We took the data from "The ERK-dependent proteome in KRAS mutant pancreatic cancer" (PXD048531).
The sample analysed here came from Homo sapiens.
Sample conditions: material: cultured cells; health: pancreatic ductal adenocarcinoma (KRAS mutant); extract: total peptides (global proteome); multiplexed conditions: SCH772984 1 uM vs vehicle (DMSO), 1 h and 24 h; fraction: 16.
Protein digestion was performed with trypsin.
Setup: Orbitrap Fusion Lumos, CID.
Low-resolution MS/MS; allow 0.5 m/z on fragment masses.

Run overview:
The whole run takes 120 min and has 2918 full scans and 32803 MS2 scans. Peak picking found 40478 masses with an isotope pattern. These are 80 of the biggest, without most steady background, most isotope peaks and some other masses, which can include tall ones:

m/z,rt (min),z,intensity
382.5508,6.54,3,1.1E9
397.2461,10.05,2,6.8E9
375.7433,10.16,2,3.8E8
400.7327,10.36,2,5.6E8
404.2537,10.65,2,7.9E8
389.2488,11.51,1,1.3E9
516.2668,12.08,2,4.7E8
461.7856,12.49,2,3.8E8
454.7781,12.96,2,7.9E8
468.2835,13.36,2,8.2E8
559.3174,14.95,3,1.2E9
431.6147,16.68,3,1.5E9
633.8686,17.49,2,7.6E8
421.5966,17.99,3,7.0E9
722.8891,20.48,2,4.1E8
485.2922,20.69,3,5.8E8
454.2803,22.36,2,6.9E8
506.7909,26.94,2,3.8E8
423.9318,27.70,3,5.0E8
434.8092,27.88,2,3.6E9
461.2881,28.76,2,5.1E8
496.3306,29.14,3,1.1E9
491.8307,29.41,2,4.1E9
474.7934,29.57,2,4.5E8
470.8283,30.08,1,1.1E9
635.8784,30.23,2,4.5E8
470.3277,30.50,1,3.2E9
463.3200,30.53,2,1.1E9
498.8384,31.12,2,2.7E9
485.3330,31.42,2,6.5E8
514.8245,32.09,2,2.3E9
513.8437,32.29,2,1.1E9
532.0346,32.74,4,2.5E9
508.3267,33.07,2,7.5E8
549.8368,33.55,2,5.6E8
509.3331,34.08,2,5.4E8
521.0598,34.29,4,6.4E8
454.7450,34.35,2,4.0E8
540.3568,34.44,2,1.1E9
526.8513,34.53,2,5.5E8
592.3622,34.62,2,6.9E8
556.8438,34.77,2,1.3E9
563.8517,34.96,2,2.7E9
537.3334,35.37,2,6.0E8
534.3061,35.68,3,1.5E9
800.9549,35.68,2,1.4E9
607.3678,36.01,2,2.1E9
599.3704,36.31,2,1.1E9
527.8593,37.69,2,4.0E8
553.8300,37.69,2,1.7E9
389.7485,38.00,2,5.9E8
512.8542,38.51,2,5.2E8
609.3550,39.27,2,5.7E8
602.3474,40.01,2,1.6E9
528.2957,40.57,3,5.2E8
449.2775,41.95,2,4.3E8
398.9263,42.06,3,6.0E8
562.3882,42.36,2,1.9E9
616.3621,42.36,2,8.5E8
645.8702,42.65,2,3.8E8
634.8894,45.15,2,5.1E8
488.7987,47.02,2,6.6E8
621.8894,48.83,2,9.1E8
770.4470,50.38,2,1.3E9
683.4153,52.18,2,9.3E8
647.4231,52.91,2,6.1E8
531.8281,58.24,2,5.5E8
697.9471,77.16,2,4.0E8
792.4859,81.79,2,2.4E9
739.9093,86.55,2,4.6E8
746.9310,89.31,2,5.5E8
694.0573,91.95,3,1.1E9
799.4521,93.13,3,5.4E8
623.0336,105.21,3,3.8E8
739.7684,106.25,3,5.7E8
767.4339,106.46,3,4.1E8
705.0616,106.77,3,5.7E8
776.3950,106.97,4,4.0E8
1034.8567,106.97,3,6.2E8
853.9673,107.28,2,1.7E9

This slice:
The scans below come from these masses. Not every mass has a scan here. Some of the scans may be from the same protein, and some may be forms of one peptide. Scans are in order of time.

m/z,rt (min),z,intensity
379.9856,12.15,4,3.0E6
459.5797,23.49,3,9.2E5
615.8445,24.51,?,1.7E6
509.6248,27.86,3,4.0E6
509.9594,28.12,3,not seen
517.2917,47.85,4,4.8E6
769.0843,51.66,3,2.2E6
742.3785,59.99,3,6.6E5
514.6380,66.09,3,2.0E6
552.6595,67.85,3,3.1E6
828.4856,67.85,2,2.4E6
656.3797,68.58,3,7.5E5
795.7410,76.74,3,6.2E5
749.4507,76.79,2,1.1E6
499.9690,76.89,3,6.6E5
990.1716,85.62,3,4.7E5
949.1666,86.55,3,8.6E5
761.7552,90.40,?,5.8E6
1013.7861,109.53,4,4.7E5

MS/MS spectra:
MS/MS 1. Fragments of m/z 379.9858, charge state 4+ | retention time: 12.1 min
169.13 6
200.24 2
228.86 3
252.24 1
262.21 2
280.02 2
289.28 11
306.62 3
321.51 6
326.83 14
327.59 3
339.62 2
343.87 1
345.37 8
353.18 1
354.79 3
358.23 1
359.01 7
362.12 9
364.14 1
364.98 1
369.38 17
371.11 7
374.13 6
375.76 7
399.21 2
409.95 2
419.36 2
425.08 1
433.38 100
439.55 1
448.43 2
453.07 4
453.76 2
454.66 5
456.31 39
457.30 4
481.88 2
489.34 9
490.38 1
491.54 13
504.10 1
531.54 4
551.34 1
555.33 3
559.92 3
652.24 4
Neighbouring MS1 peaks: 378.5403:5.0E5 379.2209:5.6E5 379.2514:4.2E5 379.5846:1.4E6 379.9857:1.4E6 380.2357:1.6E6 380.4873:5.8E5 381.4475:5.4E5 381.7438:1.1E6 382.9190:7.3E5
Rank 1: (+304.21)-K(+304.21)QPVGHSR (near certain, 99%)
Peak labels: 262.21 (y2+), 399.21 (y3+), 456.31 (y4+), 228.86 (y4++), 555.33 (y5+), 652.24 (y6+), 326.83 (y6++), 369.38 (b1++), 433.38 (b2++), 531.54 (b4++), 559.92 (b5++), 457.30 (y4+ iso1)

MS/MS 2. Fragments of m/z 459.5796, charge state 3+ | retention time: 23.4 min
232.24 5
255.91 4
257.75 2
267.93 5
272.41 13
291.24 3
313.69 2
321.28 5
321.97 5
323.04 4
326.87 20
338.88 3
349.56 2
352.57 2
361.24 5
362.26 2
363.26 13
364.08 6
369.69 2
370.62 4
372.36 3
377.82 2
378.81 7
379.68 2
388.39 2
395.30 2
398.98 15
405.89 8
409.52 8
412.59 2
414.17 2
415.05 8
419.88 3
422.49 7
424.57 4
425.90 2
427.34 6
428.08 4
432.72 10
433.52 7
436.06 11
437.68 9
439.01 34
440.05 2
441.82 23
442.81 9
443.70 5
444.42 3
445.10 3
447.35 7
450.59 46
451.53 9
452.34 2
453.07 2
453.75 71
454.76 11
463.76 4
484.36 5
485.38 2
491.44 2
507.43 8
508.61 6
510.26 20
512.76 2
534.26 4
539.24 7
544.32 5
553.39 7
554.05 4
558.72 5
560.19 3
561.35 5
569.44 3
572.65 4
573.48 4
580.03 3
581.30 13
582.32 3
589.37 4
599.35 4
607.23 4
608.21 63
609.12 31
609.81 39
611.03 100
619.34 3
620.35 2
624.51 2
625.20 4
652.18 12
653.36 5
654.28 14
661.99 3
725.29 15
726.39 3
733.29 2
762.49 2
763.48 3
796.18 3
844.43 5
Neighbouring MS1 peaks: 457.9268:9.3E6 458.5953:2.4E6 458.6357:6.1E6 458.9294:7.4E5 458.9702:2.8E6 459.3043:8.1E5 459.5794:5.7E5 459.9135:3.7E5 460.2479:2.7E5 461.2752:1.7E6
Rank 1: (+304.21)-SDFAAATHPR (near certain, 99%)
Peak labels: 510.26 (y4+), 581.30 (y5+), 652.18 (y6+), 326.87 (y6++), 436.06 (y8++), 654.28 (b3+), 725.29 (b4+), 363.26 (b4++), 398.98 (b5++), 453.75 (prec-H2O+++), 582.32 (y5+ iso1), 653.36 (y6+ iso1), 726.39 (b4+ iso1)

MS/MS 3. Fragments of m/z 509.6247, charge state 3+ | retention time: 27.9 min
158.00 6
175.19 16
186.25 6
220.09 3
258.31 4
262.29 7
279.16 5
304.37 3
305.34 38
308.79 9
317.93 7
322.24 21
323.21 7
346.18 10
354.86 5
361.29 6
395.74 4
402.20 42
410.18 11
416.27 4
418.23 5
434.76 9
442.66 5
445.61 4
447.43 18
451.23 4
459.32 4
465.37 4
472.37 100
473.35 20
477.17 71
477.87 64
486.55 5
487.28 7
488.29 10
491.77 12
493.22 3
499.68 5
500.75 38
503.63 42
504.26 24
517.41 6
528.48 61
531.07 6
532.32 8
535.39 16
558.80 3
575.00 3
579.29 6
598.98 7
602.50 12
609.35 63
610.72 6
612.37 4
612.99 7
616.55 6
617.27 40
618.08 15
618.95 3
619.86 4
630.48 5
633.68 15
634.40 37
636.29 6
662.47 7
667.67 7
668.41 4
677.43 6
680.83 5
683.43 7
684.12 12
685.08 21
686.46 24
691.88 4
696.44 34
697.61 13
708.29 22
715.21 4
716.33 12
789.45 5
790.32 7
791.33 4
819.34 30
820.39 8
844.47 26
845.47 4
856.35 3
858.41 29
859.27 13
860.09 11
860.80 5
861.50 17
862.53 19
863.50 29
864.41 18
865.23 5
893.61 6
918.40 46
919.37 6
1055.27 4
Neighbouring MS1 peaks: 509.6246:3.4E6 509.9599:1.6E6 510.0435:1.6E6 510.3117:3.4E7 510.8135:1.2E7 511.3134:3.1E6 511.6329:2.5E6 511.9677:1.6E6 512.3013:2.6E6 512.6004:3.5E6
Rank 1: (+304.21)-ETVGQVHPLSR (near certain, 99%)
Peak labels: 175.19 (y1+), 472.37 (y4+), 609.35 (y5+), 305.34 (y5++), 708.29 (y6+), 354.86 (y6++), 447.43 (y8++), 535.39 (b2+), 634.40 (b3+), 819.34 (b5+), 918.40 (b6+), 528.48 (b7++), 633.68 (b9++), 503.63 (prec-H2O+++), 473.35 (y4+ iso1), 820.39 (b5+ iso1), 919.37 (b6+ iso1)

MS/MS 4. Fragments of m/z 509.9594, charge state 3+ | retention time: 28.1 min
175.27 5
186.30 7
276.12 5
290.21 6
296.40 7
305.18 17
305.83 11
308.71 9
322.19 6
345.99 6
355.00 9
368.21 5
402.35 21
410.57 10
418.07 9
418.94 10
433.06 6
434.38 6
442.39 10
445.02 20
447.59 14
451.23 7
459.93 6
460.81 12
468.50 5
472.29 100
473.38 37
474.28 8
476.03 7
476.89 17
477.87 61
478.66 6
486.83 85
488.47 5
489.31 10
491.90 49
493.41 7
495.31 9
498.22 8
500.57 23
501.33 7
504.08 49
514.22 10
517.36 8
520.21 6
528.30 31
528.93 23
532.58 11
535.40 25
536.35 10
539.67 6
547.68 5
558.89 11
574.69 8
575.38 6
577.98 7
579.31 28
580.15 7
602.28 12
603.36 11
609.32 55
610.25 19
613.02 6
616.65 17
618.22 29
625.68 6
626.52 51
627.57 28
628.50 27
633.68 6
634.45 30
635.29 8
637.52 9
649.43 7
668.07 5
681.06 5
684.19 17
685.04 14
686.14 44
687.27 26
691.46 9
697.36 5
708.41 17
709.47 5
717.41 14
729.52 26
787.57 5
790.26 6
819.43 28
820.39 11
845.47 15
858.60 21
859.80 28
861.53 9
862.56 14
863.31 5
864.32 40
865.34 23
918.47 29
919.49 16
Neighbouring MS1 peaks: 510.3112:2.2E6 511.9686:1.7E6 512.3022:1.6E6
Rank 1: (+304.21)-ETVGQVHPLSR with an M+1 precursor (near certain, 99%)
Peak labels: 472.29 (y4+), 609.32 (y5+), 305.18 (y5++), 708.41 (y6+), 418.94 (y7++), 434.38 (b1+), 634.45 (b3+), 691.46 (b4+), 819.43 (b5+), 918.47 (b6+), 459.93 (b6++), 528.30 (b7++), 517.36 (b2-H2O+), 473.38 (y4+ iso1), 610.25 (y5+ iso1), 635.29 (b3+ iso1), 709.47 (y6+ iso1), 820.39 (b5+ iso1), 919.49 (b6+ iso1)

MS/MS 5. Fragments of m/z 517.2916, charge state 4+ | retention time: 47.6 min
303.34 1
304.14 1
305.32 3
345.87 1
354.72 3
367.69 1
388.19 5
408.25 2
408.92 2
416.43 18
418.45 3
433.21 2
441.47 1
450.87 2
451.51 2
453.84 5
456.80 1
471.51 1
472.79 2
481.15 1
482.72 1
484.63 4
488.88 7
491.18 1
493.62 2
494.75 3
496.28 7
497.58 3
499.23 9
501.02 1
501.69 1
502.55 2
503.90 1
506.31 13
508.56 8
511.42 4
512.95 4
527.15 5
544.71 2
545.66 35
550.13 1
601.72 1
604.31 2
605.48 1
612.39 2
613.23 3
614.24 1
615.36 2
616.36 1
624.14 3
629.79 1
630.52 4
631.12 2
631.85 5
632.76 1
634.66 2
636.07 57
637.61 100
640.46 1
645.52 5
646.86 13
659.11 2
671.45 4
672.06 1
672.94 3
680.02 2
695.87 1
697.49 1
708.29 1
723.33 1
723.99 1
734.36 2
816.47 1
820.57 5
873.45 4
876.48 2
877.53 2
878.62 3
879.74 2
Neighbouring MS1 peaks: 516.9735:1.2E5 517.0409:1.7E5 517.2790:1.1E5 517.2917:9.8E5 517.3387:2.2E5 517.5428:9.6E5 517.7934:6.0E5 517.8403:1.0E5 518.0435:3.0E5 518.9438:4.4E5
Rank 1: not identified

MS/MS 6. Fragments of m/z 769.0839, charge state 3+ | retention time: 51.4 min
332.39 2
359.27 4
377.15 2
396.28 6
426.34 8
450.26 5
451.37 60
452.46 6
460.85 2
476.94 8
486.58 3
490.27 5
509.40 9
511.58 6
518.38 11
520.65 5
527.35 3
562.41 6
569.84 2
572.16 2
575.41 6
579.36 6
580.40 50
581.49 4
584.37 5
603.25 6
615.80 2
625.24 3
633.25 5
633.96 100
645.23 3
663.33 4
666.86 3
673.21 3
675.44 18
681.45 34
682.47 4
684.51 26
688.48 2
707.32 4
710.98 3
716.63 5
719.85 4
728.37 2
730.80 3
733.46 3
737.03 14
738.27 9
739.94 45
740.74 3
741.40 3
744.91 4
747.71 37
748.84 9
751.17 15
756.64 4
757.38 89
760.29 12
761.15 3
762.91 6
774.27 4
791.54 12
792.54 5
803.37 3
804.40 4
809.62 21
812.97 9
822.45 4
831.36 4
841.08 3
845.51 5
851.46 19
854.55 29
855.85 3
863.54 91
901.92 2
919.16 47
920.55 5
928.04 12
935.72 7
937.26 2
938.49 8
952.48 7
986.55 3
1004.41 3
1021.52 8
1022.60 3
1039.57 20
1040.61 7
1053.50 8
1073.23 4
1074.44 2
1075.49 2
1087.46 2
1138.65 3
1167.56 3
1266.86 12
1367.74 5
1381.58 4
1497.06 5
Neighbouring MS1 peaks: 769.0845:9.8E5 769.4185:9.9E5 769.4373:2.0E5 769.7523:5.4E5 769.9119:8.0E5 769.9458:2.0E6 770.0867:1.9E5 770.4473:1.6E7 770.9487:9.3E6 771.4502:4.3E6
Rank 1: (+304.21)-SSSTALTTNVTEQTEK(+304.21) (near certain, 99%)
Peak labels: 451.37 (y1+), 580.40 (y2+), 681.45 (y3+), 809.62 (y4+), 938.49 (y5+), 1039.57 (y6+), 1138.65 (y7+), 851.46 (b6+), 952.48 (b7+), 527.35 (b8++), 1167.56 (b9+), 584.37 (b9++), 1266.86 (b10+), 633.96 (b10++), 1367.74 (b11+), 684.51 (b11++), 812.97 (b13++), 863.54 (b14++), 928.04 (b15++), 562.41 (y2-H2O+), 791.54 (y4-H2O+), 920.55 (y5-H2O+), 1021.52 (y6-H2O+), 518.38 (b8-H2O++), 675.44 (b11-H2O++), 739.94 (b12-H2O++), 854.55 (b14-H2O++), 919.16 (b15-H2O++), 452.46 (y1+ iso1), 581.49 (y2+ iso1), 682.47 (y3+ iso1), 1040.61 (y6+ iso1)

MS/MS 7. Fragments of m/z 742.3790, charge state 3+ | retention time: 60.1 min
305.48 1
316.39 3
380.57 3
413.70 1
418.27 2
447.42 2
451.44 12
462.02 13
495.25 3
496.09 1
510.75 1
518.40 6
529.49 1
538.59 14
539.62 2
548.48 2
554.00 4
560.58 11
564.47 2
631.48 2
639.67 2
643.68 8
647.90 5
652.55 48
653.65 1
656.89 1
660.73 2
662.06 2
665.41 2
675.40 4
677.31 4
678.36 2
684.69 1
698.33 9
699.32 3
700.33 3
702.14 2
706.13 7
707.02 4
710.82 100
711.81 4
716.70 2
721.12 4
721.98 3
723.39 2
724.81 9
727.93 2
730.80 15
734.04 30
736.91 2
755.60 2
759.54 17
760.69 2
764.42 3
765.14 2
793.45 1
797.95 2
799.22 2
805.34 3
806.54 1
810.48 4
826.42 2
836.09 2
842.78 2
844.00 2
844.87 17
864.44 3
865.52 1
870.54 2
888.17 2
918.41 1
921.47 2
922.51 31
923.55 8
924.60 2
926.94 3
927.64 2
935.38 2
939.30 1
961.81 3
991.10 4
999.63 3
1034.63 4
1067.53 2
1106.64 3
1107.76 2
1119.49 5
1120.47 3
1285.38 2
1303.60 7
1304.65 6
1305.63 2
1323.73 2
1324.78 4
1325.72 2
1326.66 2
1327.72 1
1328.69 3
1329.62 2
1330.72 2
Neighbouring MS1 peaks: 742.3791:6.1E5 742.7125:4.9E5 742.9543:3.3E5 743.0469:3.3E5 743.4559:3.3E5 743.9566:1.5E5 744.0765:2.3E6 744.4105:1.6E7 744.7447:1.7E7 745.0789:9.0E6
Rank 1: (+304.21)-AAALQYPSPSAAQDM(+15.99)VER (near certain, 99%)
Peak labels: 665.41 (y5+), 864.44 (y7+), 935.38 (y8+), 1119.49 (y10+), 560.58 (y10++), 1303.60 (y12+), 652.55 (y12++), 734.04 (y13++), 797.95 (y14++), 447.42 (b2+), 518.40 (b3+), 631.48 (b4+), 759.54 (b5+), 922.51 (b6+), 462.02 (b6++), 1106.64 (b8+), 724.81 (y13-H2O++), 643.68 (y12-H2O++ or y12-NH3++), 760.69 (b5+ iso1), 865.52 (y7+ iso1), 923.55 (b6+ iso1), 1107.76 (b8+ iso1), 1120.47 (y10+ iso1), 1304.65 (y12+ iso1)

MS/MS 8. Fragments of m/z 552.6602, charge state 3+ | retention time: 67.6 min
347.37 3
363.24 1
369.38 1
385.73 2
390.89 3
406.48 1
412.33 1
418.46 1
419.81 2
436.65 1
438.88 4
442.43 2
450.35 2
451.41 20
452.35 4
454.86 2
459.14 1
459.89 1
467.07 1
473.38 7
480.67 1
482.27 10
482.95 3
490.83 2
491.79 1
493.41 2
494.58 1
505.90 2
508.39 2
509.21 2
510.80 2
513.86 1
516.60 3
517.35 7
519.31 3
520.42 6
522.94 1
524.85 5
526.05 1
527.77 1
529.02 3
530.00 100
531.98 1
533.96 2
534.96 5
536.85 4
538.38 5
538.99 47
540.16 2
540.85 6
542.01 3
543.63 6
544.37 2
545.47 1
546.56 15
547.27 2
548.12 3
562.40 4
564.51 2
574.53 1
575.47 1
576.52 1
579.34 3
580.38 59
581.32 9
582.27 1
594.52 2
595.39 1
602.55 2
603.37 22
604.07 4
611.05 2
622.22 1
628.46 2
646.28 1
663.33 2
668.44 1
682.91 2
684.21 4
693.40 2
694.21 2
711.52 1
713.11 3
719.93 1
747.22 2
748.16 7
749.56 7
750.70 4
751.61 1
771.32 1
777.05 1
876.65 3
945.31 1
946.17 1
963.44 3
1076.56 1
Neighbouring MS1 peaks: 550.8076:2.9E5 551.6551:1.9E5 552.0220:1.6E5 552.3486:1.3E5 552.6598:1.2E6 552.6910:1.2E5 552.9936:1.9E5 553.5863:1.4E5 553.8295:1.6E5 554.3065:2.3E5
Rank 1: (+304.21)-LLGC(+57.02)QSIEK(+304.21) (near certain, 99%)
Peak labels: 451.41 (y1+), 580.38 (y2+), 390.89 (y4++), 534.96 (y6++), 876.65 (b5+), 438.88 (b5++), 963.44 (b6+), 482.27 (b6++), 538.99 (b7++), 603.37 (b8++), 562.40 (y2-H2O+), 530.00 (b7-H2O++), 546.56 (prec-H2O+++), 452.35 (y1+ iso1), 581.32 (y2+ iso1)

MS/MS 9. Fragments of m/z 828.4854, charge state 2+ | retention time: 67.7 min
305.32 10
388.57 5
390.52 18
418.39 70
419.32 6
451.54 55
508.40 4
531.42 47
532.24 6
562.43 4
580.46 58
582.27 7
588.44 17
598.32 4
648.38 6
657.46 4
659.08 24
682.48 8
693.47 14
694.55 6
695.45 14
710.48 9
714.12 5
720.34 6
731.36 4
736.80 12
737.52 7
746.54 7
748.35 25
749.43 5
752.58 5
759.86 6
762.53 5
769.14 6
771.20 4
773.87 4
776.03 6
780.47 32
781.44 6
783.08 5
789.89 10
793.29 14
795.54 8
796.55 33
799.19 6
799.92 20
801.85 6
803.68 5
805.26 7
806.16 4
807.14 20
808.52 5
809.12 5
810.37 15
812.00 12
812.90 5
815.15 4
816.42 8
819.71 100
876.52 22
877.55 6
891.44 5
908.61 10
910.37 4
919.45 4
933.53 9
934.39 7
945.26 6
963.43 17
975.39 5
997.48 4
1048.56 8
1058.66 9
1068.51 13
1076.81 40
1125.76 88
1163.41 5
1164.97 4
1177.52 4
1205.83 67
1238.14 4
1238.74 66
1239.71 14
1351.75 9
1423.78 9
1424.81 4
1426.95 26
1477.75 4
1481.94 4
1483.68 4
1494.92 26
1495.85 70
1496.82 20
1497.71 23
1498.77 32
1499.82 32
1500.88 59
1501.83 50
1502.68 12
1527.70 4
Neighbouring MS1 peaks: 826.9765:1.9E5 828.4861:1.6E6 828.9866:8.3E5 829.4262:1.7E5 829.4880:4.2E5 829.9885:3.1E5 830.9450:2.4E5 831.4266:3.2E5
The same neutral mass as scan 8, at another charge and at about the same time. Shared peaks include scan 8's b5+, b6+, y1+ and y2+.
Rank 1: (+304.21)-LLGC(+57.02)QSIEK(+304.21) (near certain, 99%)
Peak labels: 451.54 (y1+), 580.46 (y2+), 693.47 (y3+), 780.47 (y4+), 908.61 (y5+), 1068.51 (y6+), 1125.76 (y7+), 1238.74 (y8+), 418.39 (b1+), 531.42 (b2+), 588.44 (b3+), 748.35 (b4+), 876.52 (b5+), 963.43 (b6+), 1076.81 (b7+), 1205.83 (b8+), 562.43 (y2-H2O+), 762.53 (y4-H2O+), 1058.66 (b7-H2O+), 390.52 (a1+), 819.71 (prec-H2O++), 419.32 (b1+ iso1), 532.24 (b2+ iso1), 694.55 (y3+ iso1), 749.43 (b4+ iso1), 781.44 (y4+ iso1), 877.55 (b5+ iso1), 1239.71 (y8+ iso1)

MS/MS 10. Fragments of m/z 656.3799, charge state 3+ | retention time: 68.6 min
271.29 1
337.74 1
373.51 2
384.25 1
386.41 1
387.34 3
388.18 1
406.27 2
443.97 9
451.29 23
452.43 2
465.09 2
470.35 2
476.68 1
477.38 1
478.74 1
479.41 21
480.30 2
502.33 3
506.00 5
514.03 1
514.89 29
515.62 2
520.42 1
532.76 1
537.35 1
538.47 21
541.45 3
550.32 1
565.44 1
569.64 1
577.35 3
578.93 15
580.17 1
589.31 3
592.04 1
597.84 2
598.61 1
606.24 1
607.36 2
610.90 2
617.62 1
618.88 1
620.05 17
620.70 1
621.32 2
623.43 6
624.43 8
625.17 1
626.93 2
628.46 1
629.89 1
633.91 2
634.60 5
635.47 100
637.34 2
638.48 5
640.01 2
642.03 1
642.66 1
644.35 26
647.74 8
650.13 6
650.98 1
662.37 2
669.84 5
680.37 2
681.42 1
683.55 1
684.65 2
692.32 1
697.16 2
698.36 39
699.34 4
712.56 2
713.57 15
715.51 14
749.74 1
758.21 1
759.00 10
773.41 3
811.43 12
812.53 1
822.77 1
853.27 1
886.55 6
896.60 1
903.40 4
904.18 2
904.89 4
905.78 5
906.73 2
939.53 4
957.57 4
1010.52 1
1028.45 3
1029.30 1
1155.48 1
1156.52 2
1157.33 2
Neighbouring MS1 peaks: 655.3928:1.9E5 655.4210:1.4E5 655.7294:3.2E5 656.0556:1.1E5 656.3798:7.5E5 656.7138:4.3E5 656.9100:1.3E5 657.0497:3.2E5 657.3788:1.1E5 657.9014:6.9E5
Rank 1: (+304.21)-ASNPVIAAQLC(+57.02)SK(+304.21) (near certain, 99%)
Peak labels: 451.29 (y1+), 538.47 (y2+), 698.36 (y3+), 811.43 (y4+), 406.27 (y4++), 541.45 (y7++), 577.35 (b3+), 773.41 (b5+), 886.55 (b6+), 443.97 (b6++), 957.57 (b7+), 479.41 (b7++), 1028.45 (b8+), 514.89 (b8++), 1156.52 (b9+), 578.93 (b9++), 635.47 (b10++), 715.51 (b11++), 759.00 (b12++), 680.37 (y3-H2O+), 452.43 (y1+ iso1), 681.42 (y3-H2O+ iso1), 699.34 (y3+ iso1), 812.53 (y4+ iso1), 1029.30 (b8+ iso1), 1157.33 (b9+ iso1)

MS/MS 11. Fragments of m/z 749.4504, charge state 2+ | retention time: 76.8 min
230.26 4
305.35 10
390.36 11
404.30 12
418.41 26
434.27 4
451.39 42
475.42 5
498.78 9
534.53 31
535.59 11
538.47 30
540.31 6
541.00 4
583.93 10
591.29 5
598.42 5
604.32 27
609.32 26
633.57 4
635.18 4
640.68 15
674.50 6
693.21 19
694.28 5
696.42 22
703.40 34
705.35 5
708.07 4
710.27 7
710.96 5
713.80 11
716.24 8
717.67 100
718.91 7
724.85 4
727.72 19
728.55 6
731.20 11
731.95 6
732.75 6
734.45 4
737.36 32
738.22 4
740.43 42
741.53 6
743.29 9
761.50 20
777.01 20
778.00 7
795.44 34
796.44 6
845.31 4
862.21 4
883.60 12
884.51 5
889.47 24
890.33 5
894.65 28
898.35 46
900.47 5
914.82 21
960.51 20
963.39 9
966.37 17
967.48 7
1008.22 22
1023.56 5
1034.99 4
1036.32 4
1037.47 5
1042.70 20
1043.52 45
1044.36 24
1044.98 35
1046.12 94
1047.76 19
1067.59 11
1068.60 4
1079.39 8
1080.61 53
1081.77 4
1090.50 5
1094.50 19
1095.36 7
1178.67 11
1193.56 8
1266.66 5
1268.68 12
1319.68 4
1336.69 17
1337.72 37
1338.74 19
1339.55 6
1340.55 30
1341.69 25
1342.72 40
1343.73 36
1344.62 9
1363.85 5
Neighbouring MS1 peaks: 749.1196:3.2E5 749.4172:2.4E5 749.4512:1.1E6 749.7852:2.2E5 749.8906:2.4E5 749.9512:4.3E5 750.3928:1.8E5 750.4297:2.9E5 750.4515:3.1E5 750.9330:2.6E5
Rank 1: (+304.21)-IGEVWASK(+304.21) (near certain, 99%)
Peak labels: 451.39 (y1+), 538.47 (y2+), 609.32 (y3+), 795.44 (y4+), 894.65 (y5+), 1023.56 (y6+), 1080.61 (y7+), 418.41 (b1+), 475.42 (b2+), 604.32 (b3+), 703.40 (b4+), 889.47 (b5+), 960.51 (b6+), 434.27 (y1-NH3+), 591.29 (y3-H2O+), 390.36 (a1+), 740.43 (prec-H2O++), 796.44 (y4+ iso1), 890.33 (b5+ iso1), 1081.77 (y7+ iso1)

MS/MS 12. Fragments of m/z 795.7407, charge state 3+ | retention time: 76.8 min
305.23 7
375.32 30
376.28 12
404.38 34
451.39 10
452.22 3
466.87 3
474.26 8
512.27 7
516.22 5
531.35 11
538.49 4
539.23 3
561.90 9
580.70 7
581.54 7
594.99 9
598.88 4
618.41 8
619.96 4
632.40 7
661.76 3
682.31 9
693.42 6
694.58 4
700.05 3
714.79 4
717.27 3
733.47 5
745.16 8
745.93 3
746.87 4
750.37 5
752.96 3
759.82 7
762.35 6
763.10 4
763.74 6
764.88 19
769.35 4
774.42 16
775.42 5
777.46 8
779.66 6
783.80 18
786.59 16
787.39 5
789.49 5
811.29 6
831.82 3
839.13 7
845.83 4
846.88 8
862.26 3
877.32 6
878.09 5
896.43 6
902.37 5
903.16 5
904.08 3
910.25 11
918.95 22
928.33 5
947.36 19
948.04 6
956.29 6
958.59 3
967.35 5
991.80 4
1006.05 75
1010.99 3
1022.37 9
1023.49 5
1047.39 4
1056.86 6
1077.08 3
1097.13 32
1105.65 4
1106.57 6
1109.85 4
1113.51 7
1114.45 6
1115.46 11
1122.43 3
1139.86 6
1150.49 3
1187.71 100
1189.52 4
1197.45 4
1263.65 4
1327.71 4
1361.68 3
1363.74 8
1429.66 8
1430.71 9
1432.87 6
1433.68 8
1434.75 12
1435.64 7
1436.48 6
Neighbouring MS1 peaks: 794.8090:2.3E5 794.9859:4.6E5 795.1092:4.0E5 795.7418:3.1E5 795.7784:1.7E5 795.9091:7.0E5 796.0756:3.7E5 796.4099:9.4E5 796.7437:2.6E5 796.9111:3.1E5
Rank 1: (+304.21)-TTLENC(+57.02)VLQC(+57.02)ETTGVTVR (near certain, 99%)
Peak labels: 375.32 (y3+), 474.26 (y4+), 531.35 (y5+), 733.47 (y7+), 1022.37 (y9+), 1150.49 (y10+), 1263.65 (y11+), 561.90 (b7++), 618.41 (b8++), 1363.74 (b9+), 1006.05 (b15++), 918.95 (b13-H2O++), 947.36 (b14-H2O++), 1097.13 (b17-H2O++), 682.31 (b9++ or y12++)

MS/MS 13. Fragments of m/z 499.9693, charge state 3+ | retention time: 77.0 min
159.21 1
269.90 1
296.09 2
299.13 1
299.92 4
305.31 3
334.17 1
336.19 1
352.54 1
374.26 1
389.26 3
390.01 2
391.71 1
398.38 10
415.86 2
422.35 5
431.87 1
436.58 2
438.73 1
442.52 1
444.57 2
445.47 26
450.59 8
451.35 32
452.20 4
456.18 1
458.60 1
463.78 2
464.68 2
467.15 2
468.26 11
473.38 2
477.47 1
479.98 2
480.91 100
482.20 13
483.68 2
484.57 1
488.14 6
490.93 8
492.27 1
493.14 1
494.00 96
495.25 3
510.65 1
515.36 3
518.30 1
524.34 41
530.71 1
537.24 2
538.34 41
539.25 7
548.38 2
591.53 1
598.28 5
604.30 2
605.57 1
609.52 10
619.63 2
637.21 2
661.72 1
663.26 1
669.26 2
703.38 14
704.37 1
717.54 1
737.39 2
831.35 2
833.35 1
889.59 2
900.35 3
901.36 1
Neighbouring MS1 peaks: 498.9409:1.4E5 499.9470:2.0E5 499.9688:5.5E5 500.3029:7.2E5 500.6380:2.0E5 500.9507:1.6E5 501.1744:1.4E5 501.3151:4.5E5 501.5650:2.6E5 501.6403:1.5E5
The same neutral mass as scan 11, at another charge and at about the same time. The peaks in common include that scan's b4+, b5+, y1+, y2+ and y3+.
Rank 1: (+304.21)-IGEVWASK(+304.21) (very likely, 95%)
Peak labels: 451.35 (y1+), 538.34 (y2+), 609.52 (y3+), 305.31 (y3++), 398.38 (y4++), 703.38 (b4+), 889.59 (b5+), 445.47 (b5++), 480.91 (b6++), 524.34 (b7++), 389.26 (y4-H2O++), 515.36 (b7-H2O++), 494.00 (prec-H2O+++), 452.20 (y1+ iso1), 539.25 (y2+ iso1), 704.37 (b4+ iso1)

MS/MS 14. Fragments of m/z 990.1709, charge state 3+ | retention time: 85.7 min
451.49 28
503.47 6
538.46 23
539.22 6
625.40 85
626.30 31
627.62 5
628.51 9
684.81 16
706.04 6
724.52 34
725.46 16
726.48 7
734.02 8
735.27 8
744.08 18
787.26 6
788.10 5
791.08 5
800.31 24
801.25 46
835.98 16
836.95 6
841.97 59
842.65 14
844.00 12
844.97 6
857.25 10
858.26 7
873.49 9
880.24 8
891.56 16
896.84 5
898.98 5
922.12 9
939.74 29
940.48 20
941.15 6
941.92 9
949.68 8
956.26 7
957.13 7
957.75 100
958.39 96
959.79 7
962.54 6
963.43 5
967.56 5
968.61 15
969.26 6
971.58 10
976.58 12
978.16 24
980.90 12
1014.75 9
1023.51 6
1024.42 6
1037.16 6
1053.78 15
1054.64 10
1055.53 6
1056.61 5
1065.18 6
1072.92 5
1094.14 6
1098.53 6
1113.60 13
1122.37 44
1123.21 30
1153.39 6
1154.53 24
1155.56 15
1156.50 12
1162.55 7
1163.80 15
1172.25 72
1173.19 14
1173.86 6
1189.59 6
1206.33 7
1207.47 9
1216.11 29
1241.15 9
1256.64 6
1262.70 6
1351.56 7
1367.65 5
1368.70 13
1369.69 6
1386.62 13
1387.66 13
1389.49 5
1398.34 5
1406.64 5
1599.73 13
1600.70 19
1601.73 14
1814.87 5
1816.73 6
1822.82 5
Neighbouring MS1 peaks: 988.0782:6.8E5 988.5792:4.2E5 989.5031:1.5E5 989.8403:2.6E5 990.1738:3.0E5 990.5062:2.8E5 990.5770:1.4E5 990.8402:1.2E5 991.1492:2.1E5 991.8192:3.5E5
Rank 1: (+304.21)-TAQETSTMTMNVSQVDDVVSSK(+304.21) with an M+2 precursor (very likely, 95%)
Peak labels: 451.49 (y1+), 538.46 (y2+), 625.40 (y3+), 724.52 (y4+), 1053.78 (y7+), 734.02 (y11++), 791.08 (y12++), 1023.51 (b7+), 1154.53 (b8+), 628.51 (b9++), 1386.62 (b10+), 1599.73 (b12+), 800.31 (b12++), 844.00 (b13++), 1814.87 (b14+), 957.75 (b15++), 1122.37 (b18++), 1262.70 (y9-H2O+), 1368.70 (b10-H2O+), 1206.33 (b20-H2O++), 626.30 (y3+ iso1), 725.46 (y4+ iso1), 1054.64 (y7+ iso1), 1155.56 (b8+ iso1), 1387.66 (b10+ iso1)

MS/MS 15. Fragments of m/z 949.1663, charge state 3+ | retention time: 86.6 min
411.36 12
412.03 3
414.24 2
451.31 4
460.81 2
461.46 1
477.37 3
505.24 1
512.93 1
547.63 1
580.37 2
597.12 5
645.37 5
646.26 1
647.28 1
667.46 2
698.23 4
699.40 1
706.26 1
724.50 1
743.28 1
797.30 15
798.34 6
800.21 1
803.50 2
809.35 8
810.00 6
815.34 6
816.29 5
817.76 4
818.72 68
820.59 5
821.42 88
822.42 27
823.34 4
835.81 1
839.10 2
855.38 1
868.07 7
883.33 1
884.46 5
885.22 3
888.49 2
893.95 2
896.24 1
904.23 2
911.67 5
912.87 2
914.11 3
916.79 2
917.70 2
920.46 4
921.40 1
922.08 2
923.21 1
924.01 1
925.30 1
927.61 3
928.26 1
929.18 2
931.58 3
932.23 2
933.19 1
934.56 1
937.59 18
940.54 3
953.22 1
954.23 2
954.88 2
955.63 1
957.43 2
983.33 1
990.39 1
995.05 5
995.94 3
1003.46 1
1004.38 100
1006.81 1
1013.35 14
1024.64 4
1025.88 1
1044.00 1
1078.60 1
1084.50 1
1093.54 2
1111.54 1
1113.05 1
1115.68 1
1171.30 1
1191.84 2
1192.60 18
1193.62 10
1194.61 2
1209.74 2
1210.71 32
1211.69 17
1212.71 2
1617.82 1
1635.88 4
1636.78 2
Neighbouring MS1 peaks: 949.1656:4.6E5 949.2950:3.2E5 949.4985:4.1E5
Rank 1: (+304.21)-EIMTLGQENQTSSVSDDRVK(+304.21) (likely, 65%)
Peak labels: 451.31 (y1+), 821.42 (y4+), 411.36 (y4++), 820.59 (y12++), 818.72 (b12++), 1013.35 (b16++), 1192.60 (y8-NH3+), 931.58 (b6-H2O+), 810.00 (b12-H2O++), 1004.38 (b16-H2O++), 822.42 (y4+ iso1), 1193.62 (y8-NH3+ iso1)

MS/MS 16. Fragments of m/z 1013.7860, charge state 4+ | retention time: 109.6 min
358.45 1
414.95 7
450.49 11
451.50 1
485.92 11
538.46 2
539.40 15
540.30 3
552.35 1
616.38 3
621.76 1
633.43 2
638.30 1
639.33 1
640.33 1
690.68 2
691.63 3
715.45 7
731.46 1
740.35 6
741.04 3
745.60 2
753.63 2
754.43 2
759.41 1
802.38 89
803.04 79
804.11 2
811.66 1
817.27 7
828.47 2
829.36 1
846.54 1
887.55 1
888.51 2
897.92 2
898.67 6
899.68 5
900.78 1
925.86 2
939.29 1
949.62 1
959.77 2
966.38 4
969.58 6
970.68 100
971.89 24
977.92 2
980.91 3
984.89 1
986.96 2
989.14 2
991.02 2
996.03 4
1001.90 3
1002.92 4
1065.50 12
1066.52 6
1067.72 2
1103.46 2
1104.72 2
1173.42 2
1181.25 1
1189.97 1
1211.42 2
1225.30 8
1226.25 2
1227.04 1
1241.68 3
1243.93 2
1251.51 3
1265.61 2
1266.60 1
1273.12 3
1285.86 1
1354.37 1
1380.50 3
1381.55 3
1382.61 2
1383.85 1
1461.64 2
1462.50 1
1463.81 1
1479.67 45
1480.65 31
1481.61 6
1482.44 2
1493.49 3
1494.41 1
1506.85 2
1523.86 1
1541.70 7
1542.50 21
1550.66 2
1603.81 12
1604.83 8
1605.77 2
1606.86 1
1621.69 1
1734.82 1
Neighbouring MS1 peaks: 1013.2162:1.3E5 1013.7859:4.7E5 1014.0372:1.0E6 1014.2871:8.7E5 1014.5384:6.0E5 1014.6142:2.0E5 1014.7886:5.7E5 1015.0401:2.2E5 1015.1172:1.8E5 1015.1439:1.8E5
Rank 1: (+304.21)-TPLVLAAPPPDSPPAEDVYDVPPPAPDLYDVPPGLR (very likely, 90%)
Peak labels: 539.40 (y5+), 1241.68 (y11+), 1603.81 (y15+), 802.38 (y15++), 1493.49 (y28++), 1541.70 (y29++), 616.38 (b3+), 715.45 (b4+), 828.47 (b5+), 450.49 (b6++), 970.68 (b7+), 485.92 (b7++), 1225.30 (b21++), 540.30 (y5+ iso1), 829.36 (b5+ iso1), 1604.83 (y15+ iso1)

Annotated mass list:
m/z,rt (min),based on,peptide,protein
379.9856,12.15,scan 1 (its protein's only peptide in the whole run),(+304.21)-K(+304.21)QPVGHSR,ATPAF1 (rests on one peptide)
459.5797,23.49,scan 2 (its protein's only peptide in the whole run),(+304.21)-SDFAAATHPR,MPHOSPH9 (rests on one peptide)
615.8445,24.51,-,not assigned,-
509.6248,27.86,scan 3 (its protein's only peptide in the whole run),(+304.21)-ETVGQVHPLSR,ARHGEF28 (rests on one peptide)
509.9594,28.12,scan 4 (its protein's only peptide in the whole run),(+304.21)-ETVGQVHPLSR with an M+1 precursor,ARHGEF28 (rests on one peptide)
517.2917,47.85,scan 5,not assigned,-
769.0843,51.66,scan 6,(+304.21)-SSSTALTTNVTEQTEK(+304.21),AHCTF1
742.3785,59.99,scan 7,(+304.21)-AAALQYPSPSAAQDM(+15.99)VER,BCAR1
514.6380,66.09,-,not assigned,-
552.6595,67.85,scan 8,(+304.21)-LLGC(+57.02)QSIEK(+304.21),AHCTF1
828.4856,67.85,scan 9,(+304.21)-LLGC(+57.02)QSIEK(+304.21),AHCTF1
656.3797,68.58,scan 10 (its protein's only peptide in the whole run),(+304.21)-ASNPVIAAQLC(+57.02)SK(+304.21),EPB41L4B (rests on one peptide)
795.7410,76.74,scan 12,(+304.21)-TTLENC(+57.02)VLQC(+57.02)ETTGVTVR,SHCBP1
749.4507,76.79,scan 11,(+304.21)-IGEVWASK(+304.21),AHCTF1
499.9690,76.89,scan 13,(+304.21)-IGEVWASK(+304.21),AHCTF1
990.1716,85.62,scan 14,(+304.21)-TAQETSTMTMNVSQVDDVVSSK(+304.21) with an M+2 precursor,AHCTF1
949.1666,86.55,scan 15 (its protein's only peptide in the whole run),(+304.21)-EIMTLGQENQTSSVSDDRVK(+304.21) (uncertain),"SENP5, if the peptide is right (rests on one peptide)"
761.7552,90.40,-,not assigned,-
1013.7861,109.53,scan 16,(+304.21)-TPLVLAAPPPDSPPAEDVYDVPPPAPDLYDVPPGLR,BCAR1

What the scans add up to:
- Scans 6, 8, 9, 11, 13 and 14: 4 peptides of Protein ELYS (AHCTF1, Q8WYP5). These scans cover residues 351-359, 1062-1069, 1342-1357 and 1717-1738 of its 2266 residues.
- Scans 7 and 16: 2 peptides of Breast cancer anti-estrogen resistance protein 1 (BCAR1, P56945). These scans cover residues 344-379 and 832-849 of its 870 residues.